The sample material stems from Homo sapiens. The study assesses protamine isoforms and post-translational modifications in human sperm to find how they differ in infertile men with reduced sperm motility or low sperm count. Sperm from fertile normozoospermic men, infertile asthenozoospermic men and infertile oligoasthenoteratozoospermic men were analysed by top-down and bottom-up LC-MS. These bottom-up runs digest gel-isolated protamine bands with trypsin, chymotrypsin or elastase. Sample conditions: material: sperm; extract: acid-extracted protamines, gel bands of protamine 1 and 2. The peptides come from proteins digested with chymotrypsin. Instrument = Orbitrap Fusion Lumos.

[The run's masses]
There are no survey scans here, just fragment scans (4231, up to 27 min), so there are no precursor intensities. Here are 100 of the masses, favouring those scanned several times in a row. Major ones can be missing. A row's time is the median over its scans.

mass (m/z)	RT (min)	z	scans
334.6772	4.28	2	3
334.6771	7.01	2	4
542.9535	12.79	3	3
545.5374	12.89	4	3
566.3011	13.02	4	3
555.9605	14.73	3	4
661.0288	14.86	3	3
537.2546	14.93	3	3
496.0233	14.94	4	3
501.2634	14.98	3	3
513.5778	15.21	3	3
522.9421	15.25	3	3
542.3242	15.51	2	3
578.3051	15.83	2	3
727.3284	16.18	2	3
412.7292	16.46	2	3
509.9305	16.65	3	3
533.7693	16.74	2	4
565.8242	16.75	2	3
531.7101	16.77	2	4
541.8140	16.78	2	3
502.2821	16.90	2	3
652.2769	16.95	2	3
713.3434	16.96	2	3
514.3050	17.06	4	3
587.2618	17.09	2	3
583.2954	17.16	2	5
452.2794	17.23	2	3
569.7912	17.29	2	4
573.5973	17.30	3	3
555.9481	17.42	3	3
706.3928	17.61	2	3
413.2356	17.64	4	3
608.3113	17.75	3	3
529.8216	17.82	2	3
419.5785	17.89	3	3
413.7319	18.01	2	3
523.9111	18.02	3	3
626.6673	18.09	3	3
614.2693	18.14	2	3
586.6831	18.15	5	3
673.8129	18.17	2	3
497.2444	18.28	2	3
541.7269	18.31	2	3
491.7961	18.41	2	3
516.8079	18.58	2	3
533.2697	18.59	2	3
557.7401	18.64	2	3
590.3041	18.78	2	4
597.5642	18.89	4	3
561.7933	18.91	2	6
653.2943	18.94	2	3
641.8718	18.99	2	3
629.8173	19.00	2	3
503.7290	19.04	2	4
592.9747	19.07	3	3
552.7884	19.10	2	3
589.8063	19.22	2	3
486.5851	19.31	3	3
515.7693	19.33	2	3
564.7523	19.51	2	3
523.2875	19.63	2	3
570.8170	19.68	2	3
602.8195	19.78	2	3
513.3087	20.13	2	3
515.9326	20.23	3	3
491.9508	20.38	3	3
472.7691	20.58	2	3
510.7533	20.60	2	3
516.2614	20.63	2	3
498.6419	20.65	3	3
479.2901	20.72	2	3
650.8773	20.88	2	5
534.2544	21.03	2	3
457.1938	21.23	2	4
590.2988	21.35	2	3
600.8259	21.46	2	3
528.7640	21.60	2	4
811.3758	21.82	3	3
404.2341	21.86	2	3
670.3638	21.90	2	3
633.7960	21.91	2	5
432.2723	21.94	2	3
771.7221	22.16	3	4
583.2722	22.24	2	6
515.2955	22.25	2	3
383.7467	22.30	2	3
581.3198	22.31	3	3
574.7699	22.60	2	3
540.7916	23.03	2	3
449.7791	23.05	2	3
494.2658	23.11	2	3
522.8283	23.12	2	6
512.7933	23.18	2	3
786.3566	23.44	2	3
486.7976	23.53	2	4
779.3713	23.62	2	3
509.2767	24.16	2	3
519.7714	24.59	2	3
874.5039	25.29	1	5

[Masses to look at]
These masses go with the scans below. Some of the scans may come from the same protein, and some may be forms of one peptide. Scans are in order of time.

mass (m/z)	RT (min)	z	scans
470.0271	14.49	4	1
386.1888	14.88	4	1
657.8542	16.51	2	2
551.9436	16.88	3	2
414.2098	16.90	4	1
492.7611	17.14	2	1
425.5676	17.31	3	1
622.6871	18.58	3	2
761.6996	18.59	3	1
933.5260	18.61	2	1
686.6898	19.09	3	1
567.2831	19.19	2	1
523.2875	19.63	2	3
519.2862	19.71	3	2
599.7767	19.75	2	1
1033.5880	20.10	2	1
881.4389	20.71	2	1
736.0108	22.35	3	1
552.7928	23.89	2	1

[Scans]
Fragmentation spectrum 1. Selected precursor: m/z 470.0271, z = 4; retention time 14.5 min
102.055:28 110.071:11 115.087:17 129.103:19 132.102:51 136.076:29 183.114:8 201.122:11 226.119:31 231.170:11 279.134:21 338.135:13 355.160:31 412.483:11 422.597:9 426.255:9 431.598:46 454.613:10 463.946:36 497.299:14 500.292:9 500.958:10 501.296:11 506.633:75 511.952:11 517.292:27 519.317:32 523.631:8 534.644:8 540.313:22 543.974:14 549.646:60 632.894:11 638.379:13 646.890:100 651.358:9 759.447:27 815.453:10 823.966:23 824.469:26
Best match: RPKHPIKHQGLPQEVL, probability 90%
Protein: Alpha-S1-casein (CSN1S1, P02662, Bos taurus), a common contaminant
Fragment matches: 102.055 [imm. E], 110.071 [imm. H], 132.102 [y1], 226.119 [int PQ], 231.170 [y2], 355.160 [int PQE], 431.598 [b11 3+], 463.946 [b12 3+], 506.633 [b13 3+], 519.317 [b4], 549.646 [b14 3+], 638.379 [b11-NH3 2+], 646.890 [b11 2+], 759.447 [b13 2+], 815.453 [b14-NH3 2+], 823.966 [b14 2+], 824.469 [b14 2+ isotope]

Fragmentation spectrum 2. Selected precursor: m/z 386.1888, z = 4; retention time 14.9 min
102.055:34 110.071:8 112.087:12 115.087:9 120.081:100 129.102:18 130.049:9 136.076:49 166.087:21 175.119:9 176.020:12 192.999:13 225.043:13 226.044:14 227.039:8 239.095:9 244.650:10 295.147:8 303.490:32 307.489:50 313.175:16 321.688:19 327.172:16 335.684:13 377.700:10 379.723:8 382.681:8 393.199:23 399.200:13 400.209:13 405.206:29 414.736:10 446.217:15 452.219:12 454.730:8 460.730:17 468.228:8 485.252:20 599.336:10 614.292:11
Best match: GKREQAEEERYF, probability 99%
Protein: ATPase inhibitor, mitochondrial (ATP5IF1, Q9UII2)
Fragment matches: 102.055 [imm. E], 112.087 [imm. R-NH3], 120.081 [imm. F], 136.076 [imm. Y], 166.087 [y1], 327.172 [b6-NH3 2+], 335.684 [b6 2+], 400.209 [b7 2+], 405.206 [b10 3+], 468.228 [y3-NH3], 485.252 [y3], 599.336 [b5], 614.292 [y4]

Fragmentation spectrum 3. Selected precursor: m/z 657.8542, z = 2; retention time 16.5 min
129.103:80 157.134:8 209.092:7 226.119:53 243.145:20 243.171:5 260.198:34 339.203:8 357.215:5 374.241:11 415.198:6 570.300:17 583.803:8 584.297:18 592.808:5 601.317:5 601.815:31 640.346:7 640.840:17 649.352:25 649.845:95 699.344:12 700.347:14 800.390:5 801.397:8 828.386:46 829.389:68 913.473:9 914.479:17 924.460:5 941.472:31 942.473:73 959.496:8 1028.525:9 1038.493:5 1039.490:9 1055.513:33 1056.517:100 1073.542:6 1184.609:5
Best match: AIRNDEELNKL, probability 99%
Protein: Histone H2A type 1-A (H2AC1, Q96QV6) (or a close relative)
Fragment matches: 157.134 [a2], 243.171 [y2-NH3], 260.198 [y2], 357.215 [y3-NH3], 374.241 [y3], 570.300 [b5], 699.344 [b6], 800.390 [a7], 828.386 [b7], 913.473 [a8], 941.472 [b8], 1038.493 [b9-NH3], 1055.513 [b9]

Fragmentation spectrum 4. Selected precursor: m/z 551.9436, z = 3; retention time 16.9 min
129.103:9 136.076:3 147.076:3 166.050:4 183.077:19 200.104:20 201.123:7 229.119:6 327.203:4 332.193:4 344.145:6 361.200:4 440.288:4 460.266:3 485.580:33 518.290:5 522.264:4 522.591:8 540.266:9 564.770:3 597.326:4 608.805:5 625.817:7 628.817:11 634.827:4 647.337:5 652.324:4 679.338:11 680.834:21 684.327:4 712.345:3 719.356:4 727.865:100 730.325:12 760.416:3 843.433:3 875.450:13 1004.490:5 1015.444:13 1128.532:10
Best match: AQPTKIC(cam)EQ(deam)HVRW, probability 95%
Protein: Golgi-associated RAB2 interactor protein 3 (GARIN3, Q8TC56)
Fragment matches: 183.077 [b2-NH3], 200.104 [b2], 327.203 [int PTK], 361.200 [y2], 440.288 [int PTKI], 460.266 [y3], 485.580 [y11 3+], 564.770 [y8 2+], 597.326 [y4], 628.817 [y9 2+], 679.338 [y10 2+], 719.356 [y11-NH3 2+], 727.865 [y11 2+], 1015.444 [y7], 1128.532 [y8]

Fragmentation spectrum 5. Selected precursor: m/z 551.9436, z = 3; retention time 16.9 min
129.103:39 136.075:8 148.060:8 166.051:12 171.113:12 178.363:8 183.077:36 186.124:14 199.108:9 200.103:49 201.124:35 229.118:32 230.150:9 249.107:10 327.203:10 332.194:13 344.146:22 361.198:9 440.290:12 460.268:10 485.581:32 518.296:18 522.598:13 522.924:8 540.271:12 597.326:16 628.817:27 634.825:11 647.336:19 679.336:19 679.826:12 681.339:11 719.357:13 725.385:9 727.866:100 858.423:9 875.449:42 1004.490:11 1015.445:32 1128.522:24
Same precursor as scan 4 and at about the same time. The peaks in common include scan 4's y3, y4, y7, y8, y9 2+, y10 2+, y11 2+ and y11 3+.
Best match: AQPTKIC(cam)EQ(deam)HVRW, probability 60%
Protein: Golgi-associated RAB2 interactor protein 3 (GARIN3, Q8TC56), if the peptide is right
Fragment matches: 171.113 [int PT-CO], 183.077 [b2-NH3], 199.108 [int PT], 200.103 [b2], 230.150 [int TK], 327.203 [int PTK], 361.198 [y2], 440.290 [int PTKI], 460.268 [y3], 485.581 [y11 3+], 597.326 [y4], 628.817 [y9 2+], 679.336 [y10 2+], 719.357 [y11-NH3 2+], 727.866 [y11 2+], 1015.445 [y7], 1128.522 [y8]

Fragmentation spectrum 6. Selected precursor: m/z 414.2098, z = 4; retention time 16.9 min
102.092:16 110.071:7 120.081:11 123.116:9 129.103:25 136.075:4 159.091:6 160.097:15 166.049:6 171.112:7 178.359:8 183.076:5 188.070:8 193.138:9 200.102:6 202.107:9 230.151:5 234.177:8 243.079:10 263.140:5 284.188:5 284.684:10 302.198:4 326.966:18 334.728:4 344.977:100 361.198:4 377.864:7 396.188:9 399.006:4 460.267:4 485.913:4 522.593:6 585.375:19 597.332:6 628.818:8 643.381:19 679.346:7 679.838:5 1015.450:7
The same neutral mass as scan 4, at another charge and at about the same time. The peaks in common include that scan's b2, y2, y3, y4, y7, y9 2+ and y10 2+.
Best match: AQPTKIC(cam)EQ(deam)HVRW, probability 85%
Protein: Golgi-associated RAB2 interactor protein 3 (GARIN3, Q8TC56)
Fragment matches: 110.071 [imm. H], 159.091 [imm. W], 183.076 [b2-NH3], 200.102 [b2], 361.198 [y2], 460.267 [y3], 597.332 [y4], 628.818 [y9 2+], 679.346 [y10 2+], 1015.450 [y7]

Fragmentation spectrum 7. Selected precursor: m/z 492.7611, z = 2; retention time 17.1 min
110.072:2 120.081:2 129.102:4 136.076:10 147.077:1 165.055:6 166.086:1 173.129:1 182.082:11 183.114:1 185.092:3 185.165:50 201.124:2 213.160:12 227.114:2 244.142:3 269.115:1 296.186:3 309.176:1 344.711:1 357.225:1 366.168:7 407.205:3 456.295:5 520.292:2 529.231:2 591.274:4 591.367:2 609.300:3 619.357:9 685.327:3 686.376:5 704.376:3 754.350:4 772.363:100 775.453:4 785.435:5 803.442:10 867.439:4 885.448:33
Best match: VLSRYPSY, probability 99%
Protein: Kappa-casein (CSN3, P02668, Bos taurus), a common contaminant
Fragment matches: 136.076 [imm. Y], 173.129 [int LS-CO], 182.082 [y1], 183.114 [int LS-H2O], 185.092 [int PS], 185.165 [a2], 201.124 [int LS], 213.160 [b2], 244.142 [int SR], 269.115 [y2], 357.225 [int LSR], 366.168 [y3], 407.205 [int SRY], 456.295 [b4], 520.292 [int LSRY], 529.231 [y4], 619.357 [b5], 685.327 [y5], 754.350 [y6-H2O], 772.363 [y6], 775.453 [a7], 785.435 [b7-H2O], 803.442 [b7], 867.439 [y7-H2O], 885.448 [y7]

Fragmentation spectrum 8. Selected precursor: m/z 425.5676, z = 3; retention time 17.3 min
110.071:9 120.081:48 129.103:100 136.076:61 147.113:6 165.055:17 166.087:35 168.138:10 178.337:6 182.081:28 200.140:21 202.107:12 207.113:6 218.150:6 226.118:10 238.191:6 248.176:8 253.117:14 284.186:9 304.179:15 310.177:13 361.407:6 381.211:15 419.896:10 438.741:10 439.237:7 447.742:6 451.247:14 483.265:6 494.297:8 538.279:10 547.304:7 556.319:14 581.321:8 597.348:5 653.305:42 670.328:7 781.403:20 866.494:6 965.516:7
Best match: RFFSDKIAKY, probability 99%
Protein: Kappa-casein (CSN3, P02668, Bos taurus), a common contaminant
Fragment matches: 120.081 [imm. F], 136.076 [imm. Y], 182.081 [y1], 200.140 [int AK], 304.179 [b2], 310.177 [y2], 381.211 [y3], 419.896 [p-NH3 3+], 438.741 [b7-H2O 2+], 439.237 [b7-NH3 2+], 447.742 [b7 2+], 451.247 [b3], 483.265 [b8 2+], 494.297 [y4], 538.279 [b4], 547.304 [b9 2+], 653.305 [b5], 781.403 [b6], 965.516 [b8]

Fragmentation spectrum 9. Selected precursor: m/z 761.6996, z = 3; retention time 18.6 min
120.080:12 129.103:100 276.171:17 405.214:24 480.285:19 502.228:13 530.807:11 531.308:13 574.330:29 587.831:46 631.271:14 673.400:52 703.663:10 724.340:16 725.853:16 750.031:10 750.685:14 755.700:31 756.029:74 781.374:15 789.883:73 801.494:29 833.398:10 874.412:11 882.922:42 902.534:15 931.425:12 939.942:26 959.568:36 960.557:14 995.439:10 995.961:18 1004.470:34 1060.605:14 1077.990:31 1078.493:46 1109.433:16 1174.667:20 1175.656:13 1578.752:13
Best match: unassigned

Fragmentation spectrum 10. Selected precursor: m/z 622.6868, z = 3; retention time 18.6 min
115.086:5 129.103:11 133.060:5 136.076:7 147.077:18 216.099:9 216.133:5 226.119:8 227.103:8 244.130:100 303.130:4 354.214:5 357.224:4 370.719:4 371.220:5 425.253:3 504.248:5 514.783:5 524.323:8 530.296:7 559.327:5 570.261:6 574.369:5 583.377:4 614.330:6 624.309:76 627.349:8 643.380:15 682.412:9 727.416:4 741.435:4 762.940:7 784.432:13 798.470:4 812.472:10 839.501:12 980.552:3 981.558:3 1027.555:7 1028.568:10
Best match: SQSKVLPVPQKAVPYPQ, probability 99%
Protein: Beta-casein (CSN2, P02666, Bos taurus), a common contaminant
Fragment matches: 136.076 [imm. Y], 147.077 [y1], 216.099 [b2], 216.133 [int SK], 226.119 [y2-H2O], 227.103 [y2-NH3], 244.130 [y2], 303.130 [b3], 354.214 [int PQK], 370.719 [b7 2+], 425.253 [int PQKA], 504.248 [y4], 524.323 [int PQKAV], 530.296 [b5], 643.380 [b6], 839.501 [b8], 1027.555 [y9]

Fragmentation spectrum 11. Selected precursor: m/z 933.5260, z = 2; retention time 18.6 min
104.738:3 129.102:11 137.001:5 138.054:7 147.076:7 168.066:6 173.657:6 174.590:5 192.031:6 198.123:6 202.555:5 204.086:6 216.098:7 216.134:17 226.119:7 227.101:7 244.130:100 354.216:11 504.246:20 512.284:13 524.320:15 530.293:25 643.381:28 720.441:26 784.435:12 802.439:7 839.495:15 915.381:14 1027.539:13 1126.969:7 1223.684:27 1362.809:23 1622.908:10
Same neutral mass as scan 10, in a different charge state and at about the same time. Shared peaks include that scan's b2, b5, b6, b8, y1, y2, y4 and y9.
Best match: SQSKVLPVPQKAVPYPQ, probability 99%
Protein: Beta-casein (CSN2, P02666, Bos taurus), a common contaminant
Fragment matches: 147.076 [y1], 198.123 [int SK-H2O], 216.098 [b2], 216.134 [int SK], 226.119 [y2-H2O], 227.101 [y2-NH3], 244.130 [y2], 354.216 [int PQK], 504.246 [y4], 512.284 [b5-H2O], 524.320 [int PQKAV], 530.293 [b5], 643.381 [b6], 802.439 [y7], 839.495 [b8], 1027.539 [y9], 1223.684 [y11], 1362.809 [b13], 1622.908 [b15]

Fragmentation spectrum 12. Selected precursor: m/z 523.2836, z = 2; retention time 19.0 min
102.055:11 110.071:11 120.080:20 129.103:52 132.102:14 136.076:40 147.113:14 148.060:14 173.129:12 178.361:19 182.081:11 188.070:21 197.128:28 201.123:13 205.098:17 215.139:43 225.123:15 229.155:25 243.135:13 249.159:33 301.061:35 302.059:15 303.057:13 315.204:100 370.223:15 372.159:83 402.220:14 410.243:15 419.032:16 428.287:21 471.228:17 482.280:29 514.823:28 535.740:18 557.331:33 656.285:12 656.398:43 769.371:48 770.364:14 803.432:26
Best match: EIM(ox)VEIPAK, probability 99%
Protein: Sperm protein associated with the nucleus on the X chromosome A (SPANXA1, Q9NS26) (or a close relative)
Fragment matches: 102.055 [a1], 129.103 [y1-H2O], 147.113 [y1], 201.123 [y2-NH3], 215.139 [a2], 225.123 [b2-H2O], 243.135 [b2], 315.204 [y3], 370.223 [y7-CH4SO 2+], 372.159 [b3-H2O], 402.220 [y7 2+], 428.287 [y4], 471.228 [b4-H2O], 557.331 [y5], 656.398 [y6], 803.432 [y7]

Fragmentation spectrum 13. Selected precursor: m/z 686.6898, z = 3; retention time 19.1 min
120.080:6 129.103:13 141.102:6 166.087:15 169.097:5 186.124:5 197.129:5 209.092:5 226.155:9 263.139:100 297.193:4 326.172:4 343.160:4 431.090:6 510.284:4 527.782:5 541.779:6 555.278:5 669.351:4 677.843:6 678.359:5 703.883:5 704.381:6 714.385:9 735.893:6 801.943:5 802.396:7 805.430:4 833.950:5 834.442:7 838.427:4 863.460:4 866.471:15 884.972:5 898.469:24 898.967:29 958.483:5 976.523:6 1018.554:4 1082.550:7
Best match: APKHKEM(ox)PFPKYPVEPF, probability 99%
Protein: Beta-casein (CSN2, P02666, Bos taurus), a common contaminant
Fragment matches: 120.080 [imm. F], 141.102 [a2], 166.087 [y1], 169.097 [b2], 197.129 [int PV], 226.155 [int PK], 263.139 [y2], 297.193 [b3], 326.172 [int PVE], 541.779 [b9 2+], 714.385 [int PKYPVE], 735.893 [b12 2+], 833.950 [b14 2+], 838.427 [b7], 898.469 [b15 2+], 898.967 [b15 2+ isotope], 976.523 [y8], 1018.554 [b9-CH4SO], 1082.550 [b9]

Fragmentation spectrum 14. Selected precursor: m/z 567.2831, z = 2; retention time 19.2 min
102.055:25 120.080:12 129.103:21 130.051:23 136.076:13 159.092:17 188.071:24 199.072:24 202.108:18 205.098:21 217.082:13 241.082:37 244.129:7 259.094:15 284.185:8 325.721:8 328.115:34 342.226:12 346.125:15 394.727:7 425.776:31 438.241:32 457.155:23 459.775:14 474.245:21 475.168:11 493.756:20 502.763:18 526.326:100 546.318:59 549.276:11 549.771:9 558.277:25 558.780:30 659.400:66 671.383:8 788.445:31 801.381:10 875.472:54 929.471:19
Best match: (ac)-SESELGRKW, probability 99%
Protein: MICOS complex subunit MIC10 (MICOS10, Q5TGZ0)
Fragment matches: 102.055 [a1], 130.051 [b1], 159.092 [imm. W], 199.072 [int ES-H2O], 205.098 [y1], 217.082 [int ES], 241.082 [b2-H2O], 259.094 [b2], 328.115 [b3-H2O], 342.226 [int GRK], 346.125 [b3], 394.727 [y6 2+], 438.241 [y7 2+], 457.155 [b4-H2O], 475.168 [b4], 493.756 [y8-H2O 2+], 502.763 [y8 2+], 546.318 [y4], 558.277 [p-H2O 2+], 558.780 [p-H2O 2+ isotope], 659.400 [y5], 788.445 [y6], 801.381 [b7], 875.472 [y7], 929.471 [b8]

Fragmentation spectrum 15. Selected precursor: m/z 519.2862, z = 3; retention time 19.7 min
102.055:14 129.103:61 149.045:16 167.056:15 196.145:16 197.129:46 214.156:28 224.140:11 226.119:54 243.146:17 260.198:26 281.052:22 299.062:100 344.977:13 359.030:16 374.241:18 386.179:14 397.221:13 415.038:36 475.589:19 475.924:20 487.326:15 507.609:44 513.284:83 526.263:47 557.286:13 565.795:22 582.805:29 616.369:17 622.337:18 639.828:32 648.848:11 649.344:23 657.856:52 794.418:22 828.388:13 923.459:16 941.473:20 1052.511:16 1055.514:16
Best match: QLAIRNDEELNKL, probability 99%
Protein: Histone H2A type 1-A (H2AC1, Q96QV6) (or a close relative)
Fragment matches: 102.055 [imm. E], 214.156 [a2], 224.140 [b2-H2O], 243.146 [int NK], 260.198 [y2], 374.241 [y3], 386.179 [int RND], 397.221 [b7-H2O 2+], 487.326 [y4], 513.284 [p-H2O 3+], 526.263 [b9-H2O 2+], 557.286 [y9-NH3 2+], 565.795 [y9 2+], 582.805 [b10-H2O 2+], 616.369 [y5], 622.337 [y10 2+], 639.828 [b11-H2O 2+], 648.848 [y11-H2O 2+], 649.344 [y11-NH3 2+], 657.856 [y11 2+], 794.418 [b7-NH3], 923.459 [b8-NH3], 1052.511 [b9-NH3]

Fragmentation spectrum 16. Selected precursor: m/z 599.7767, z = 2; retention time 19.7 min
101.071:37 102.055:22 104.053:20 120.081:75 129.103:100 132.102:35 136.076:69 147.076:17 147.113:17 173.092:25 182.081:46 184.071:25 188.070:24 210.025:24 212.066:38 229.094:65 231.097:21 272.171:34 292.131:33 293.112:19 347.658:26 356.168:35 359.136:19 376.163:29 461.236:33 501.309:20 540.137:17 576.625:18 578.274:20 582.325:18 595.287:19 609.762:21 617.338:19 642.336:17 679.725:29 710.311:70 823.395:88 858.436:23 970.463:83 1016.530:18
Best match: no confident match

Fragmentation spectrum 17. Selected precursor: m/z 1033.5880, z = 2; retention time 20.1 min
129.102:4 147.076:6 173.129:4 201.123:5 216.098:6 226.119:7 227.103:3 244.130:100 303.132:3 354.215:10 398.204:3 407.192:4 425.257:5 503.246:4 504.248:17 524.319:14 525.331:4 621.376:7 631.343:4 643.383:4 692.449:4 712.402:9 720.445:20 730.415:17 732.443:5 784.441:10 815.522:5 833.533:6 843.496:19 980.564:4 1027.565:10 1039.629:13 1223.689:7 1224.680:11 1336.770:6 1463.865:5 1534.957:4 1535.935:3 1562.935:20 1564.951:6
Against scan 10, this peptide measures about 200.12 Da heavier. Recurring here: that scan's y1, y2, y4 and y9. Moved by the same mass: that scan's b3 to 503.246 (b5 here), b5 to 730.415 (b7 here), b6 to 843.496 (b8 here), b8 to 1039.629 (b10 here).
Best match: SLSQSKVLPVPQKAVPYPQ, probability 99%
Protein: Beta-casein (CSN2, P02666, Bos taurus), a common contaminant
Fragment matches: 147.076 [y1], 173.129 [a2], 201.123 [b2], 216.098 [int SQ], 226.119 [y2-H2O], 227.103 [y2-NH3], 244.130 [y2], 303.132 [int SQS], 354.215 [int PQK], 398.204 [b4-H2O], 407.192 [y3], 503.246 [b5], 504.248 [y4], 524.319 [int PQKAV], 621.376 [int PVPQKA], 631.343 [b6], 712.402 [b7-H2O], 730.415 [b7], 732.443 [b14 2+], 843.496 [b8], 1027.565 [y9], 1039.629 [b10], 1223.689 [y11], 1336.770 [y12], 1463.865 [b14], 1562.935 [b15]

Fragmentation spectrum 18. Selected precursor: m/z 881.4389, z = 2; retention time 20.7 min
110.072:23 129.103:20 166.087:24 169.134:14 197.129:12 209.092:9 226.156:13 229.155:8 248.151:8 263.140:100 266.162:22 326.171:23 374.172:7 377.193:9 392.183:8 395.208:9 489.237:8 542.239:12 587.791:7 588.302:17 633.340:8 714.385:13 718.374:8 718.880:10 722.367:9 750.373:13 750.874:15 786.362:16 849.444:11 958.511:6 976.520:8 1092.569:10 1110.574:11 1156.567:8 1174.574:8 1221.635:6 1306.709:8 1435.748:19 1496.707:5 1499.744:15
Relative to scan 13, the neutral mass is about 296.18 Da lighter. The peaks in common include scan 13's y1, y2 and y8. Moved by the same mass, divided by the ion's charge: that scan's b7 to 542.239 (b4 here), b9 to 786.362 (b6 here), b12 2+ to 587.791 (b9 2+ here), b15 2+ to 750.373 (b12 2+ here).
Best match: HKEM(ox)PFPKYPVEPF, probability 99%
Protein: Beta-casein (CSN2, P02666, Bos taurus), a common contaminant
Fragment matches: 110.072 [imm. H], 166.087 [y1], 169.134 [int PV-CO], 197.129 [int PV], 226.156 [int PK], 248.151 [b2-H2O], 263.140 [y2], 266.162 [b2], 326.171 [int PVE], 374.172 [y3-H2O], 377.193 [b3-H2O], 392.183 [y3], 395.208 [b3], 489.237 [int YPVE], 542.239 [b4], 587.791 [b9 2+], 588.302 [y5], 633.340 [int PFPKY], 714.385 [int PKYPVE], 722.367 [b6-CH4SO], 750.373 [b12 2+], 750.874 [b12 2+ isotope], 786.362 [b6], 849.444 [p-CH4SO 2+], 958.511 [y8-H2O], 976.520 [y8], 1110.574 [b9-CH4SO], 1156.567 [b9-H2O], 1174.574 [b9], 1435.748 [b12-CH4SO], 1496.707 [y12], 1499.744 [b12]

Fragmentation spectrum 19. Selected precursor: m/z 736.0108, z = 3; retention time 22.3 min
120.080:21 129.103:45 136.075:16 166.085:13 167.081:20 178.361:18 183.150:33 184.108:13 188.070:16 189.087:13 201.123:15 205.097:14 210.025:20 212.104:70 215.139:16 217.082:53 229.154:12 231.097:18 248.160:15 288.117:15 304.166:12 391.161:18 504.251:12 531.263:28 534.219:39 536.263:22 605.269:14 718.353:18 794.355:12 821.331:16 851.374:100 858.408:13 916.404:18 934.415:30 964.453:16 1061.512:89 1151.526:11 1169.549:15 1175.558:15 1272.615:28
Best match: TDAPSFSDIPNPIGSENSEKT, probability 99%
Protein: Alpha-S1-casein (CSN1S1, P02662, Bos taurus), a common contaminant
Fragment matches: 120.080 [imm. F], 184.108 [int PN-CO], 189.087 [a2], 212.104 [int PN], 217.082 [b2], 248.160 [y2], 288.117 [b3], 531.263 [y10 2+], 534.219 [int PSFSD], 794.355 [y7], 821.331 [b8], 851.374 [y8], 916.404 [b9-H2O], 934.415 [b9], 964.453 [y9], 1061.512 [y10], 1175.558 [y11], 1272.615 [y12]

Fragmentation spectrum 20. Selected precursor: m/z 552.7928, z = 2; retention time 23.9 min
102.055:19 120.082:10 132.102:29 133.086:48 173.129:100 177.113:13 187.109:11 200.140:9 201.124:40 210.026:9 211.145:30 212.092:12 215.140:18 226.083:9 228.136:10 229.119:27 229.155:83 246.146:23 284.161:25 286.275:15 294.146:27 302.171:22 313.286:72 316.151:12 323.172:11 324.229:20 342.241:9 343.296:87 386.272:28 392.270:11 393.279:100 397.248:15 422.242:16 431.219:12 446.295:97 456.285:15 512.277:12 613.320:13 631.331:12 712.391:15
Best match: SLTLTDVENL, probability 99%
Protein: Beta-casein (CSN2, P02666, Bos taurus), a common contaminant
Fragment matches: 102.055 [imm. E], 132.102 [y1], 173.129 [a2], 201.124 [b2], 228.136 [y2-H2O], 229.119 [y2-NH3], 246.146 [y2], 284.161 [b3-H2O], 302.171 [b3], 316.151 [int TDV], 397.248 [b4-H2O], 613.320 [b6-H2O], 631.331 [b6], 712.391 [b7-H2O]

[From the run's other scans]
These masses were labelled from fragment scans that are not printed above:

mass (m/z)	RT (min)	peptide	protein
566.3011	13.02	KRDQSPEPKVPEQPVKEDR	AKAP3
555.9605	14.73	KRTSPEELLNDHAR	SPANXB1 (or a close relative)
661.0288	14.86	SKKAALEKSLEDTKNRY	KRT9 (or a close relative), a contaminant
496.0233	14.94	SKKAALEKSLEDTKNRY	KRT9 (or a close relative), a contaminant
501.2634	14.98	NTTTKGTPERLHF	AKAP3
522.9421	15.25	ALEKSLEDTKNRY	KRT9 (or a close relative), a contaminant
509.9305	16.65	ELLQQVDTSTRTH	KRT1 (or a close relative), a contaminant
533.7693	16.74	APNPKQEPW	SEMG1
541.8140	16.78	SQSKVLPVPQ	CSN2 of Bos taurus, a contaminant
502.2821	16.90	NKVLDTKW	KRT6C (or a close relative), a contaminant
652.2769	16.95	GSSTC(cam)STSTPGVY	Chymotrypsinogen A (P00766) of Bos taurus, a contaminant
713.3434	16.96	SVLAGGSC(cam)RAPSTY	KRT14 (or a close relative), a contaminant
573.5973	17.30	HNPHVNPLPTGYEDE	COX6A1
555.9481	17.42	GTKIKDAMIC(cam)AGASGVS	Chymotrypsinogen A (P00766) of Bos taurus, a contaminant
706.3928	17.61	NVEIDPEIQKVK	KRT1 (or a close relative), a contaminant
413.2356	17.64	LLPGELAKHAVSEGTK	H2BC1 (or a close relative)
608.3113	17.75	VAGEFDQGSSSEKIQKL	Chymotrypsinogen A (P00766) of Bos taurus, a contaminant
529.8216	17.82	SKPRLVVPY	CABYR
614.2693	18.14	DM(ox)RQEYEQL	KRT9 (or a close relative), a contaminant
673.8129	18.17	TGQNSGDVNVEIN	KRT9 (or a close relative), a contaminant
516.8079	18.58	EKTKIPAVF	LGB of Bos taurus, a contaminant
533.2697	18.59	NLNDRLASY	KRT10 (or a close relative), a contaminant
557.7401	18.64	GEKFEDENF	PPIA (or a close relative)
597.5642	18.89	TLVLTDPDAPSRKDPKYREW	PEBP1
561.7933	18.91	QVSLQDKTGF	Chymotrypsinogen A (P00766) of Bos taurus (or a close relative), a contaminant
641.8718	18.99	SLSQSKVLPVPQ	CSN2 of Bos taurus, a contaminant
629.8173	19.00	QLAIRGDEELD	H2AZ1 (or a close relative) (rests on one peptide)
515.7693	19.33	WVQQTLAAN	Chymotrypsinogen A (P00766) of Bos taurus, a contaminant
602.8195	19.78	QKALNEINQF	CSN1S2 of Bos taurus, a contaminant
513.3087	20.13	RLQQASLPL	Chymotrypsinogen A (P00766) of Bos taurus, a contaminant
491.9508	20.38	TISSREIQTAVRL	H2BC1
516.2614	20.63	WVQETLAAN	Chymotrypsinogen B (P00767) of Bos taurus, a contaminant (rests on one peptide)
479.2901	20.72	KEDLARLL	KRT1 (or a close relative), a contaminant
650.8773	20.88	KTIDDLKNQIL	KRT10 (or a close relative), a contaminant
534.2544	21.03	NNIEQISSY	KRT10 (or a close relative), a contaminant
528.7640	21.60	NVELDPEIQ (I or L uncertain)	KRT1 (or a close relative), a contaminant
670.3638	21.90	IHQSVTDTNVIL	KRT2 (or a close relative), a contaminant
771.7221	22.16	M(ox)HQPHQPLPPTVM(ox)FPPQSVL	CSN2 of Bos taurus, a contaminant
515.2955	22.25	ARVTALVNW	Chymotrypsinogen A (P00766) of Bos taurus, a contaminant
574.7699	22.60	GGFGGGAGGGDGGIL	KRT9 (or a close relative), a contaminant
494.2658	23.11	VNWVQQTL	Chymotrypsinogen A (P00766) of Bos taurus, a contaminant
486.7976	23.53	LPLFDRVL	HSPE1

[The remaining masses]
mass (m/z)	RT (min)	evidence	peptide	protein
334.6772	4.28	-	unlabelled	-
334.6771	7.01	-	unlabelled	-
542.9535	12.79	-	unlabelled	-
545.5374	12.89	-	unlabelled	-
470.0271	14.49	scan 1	RPKHPIKHQGLPQEVL	CSN1S1 of Bos taurus, a contaminant
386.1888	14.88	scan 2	GKREQAEEERYF	ATP5IF1
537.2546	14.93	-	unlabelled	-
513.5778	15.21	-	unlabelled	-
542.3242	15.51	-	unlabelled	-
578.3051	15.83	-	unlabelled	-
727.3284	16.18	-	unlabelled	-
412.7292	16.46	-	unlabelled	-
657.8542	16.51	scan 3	AIRNDEELNKL	H2AC1 (or a close relative)
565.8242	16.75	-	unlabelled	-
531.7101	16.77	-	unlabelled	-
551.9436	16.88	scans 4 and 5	AQPTKIC(cam)EQ(deam)HVRW	GARIN3
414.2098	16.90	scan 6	AQPTKIC(cam)EQ(deam)HVRW	GARIN3
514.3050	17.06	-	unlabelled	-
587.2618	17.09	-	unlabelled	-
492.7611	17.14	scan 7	VLSRYPSY	CSN3 of Bos taurus, a contaminant
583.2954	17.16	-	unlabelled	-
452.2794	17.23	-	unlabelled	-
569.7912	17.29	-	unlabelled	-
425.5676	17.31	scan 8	RFFSDKIAKY	CSN3 of Bos taurus, a contaminant
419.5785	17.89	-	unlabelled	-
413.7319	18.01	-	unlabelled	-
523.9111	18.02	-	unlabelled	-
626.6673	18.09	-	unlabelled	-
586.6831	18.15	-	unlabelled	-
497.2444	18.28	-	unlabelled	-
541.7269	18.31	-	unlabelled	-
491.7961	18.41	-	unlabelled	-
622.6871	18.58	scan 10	SQSKVLPVPQKAVPYPQ	CSN2 of Bos taurus, a contaminant
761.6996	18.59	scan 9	unlabelled	-
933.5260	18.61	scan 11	SQSKVLPVPQKAVPYPQ	CSN2 of Bos taurus, a contaminant
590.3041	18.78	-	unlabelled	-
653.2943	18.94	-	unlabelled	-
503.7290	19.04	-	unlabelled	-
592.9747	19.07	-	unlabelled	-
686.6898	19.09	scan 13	APKHKEM(ox)PFPKYPVEPF	CSN2 of Bos taurus, a contaminant
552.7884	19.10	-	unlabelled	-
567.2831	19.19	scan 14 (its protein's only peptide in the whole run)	(ac)-SESELGRKW	MICOS10 (rests on one peptide)
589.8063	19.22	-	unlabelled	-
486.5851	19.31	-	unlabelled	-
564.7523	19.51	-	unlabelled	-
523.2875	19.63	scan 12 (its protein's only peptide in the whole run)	EIM(ox)VEIPAK	SPANXA1 (or a close relative) (rests on one peptide)
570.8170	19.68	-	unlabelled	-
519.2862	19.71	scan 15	QLAIRNDEELNKL	H2AC1 (or a close relative)
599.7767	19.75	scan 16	unlabelled	-
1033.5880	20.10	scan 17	SLSQSKVLPVPQKAVPYPQ	CSN2 of Bos taurus, a contaminant
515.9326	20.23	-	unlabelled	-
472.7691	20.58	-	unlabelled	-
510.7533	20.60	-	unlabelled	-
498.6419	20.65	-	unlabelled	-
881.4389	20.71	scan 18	HKEM(ox)PFPKYPVEPF	CSN2 of Bos taurus, a contaminant
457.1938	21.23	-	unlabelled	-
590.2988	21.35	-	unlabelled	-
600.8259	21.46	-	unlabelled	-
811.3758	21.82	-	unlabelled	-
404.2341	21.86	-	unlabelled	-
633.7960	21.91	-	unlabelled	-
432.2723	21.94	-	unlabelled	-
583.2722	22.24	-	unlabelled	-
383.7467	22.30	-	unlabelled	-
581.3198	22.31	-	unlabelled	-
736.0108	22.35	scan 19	TDAPSFSDIPNPIGSENSEKT	CSN1S1 of Bos taurus, a contaminant
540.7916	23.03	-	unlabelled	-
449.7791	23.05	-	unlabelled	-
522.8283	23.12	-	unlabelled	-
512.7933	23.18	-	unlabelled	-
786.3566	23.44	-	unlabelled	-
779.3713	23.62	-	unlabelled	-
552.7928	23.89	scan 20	SLTLTDVENL	CSN2 of Bos taurus, a contaminant
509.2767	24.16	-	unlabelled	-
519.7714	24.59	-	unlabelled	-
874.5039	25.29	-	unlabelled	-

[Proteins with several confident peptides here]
- Scans 1 and 19: 2 peptides of Alpha-S1-casein (CSN1S1, P02662, Bos taurus), a common contaminant. These scans cover residues 16-31 and 189-209 of its 214 residues.
- Scans 3 and 15: 2 peptides of Histone H2A type 1-A (H2AC1, Q96QV6). These scans cover residues 85-97 of its 131 residues. Each could also come from a close relative.
- Scans 7 and 8: 2 peptides of Kappa-casein (CSN3, P02668, Bos taurus), a common contaminant. These scans cover residues 37-46 and 52-59 of its 190 residues.
- Scans 10, 11, 13, 17, 18 and 20: 5 peptides of Beta-casein (CSN2, P02666, Bos taurus), a common contaminant. These scans cover residues 118-134, 139-148 and 179-197 of its 224 residues.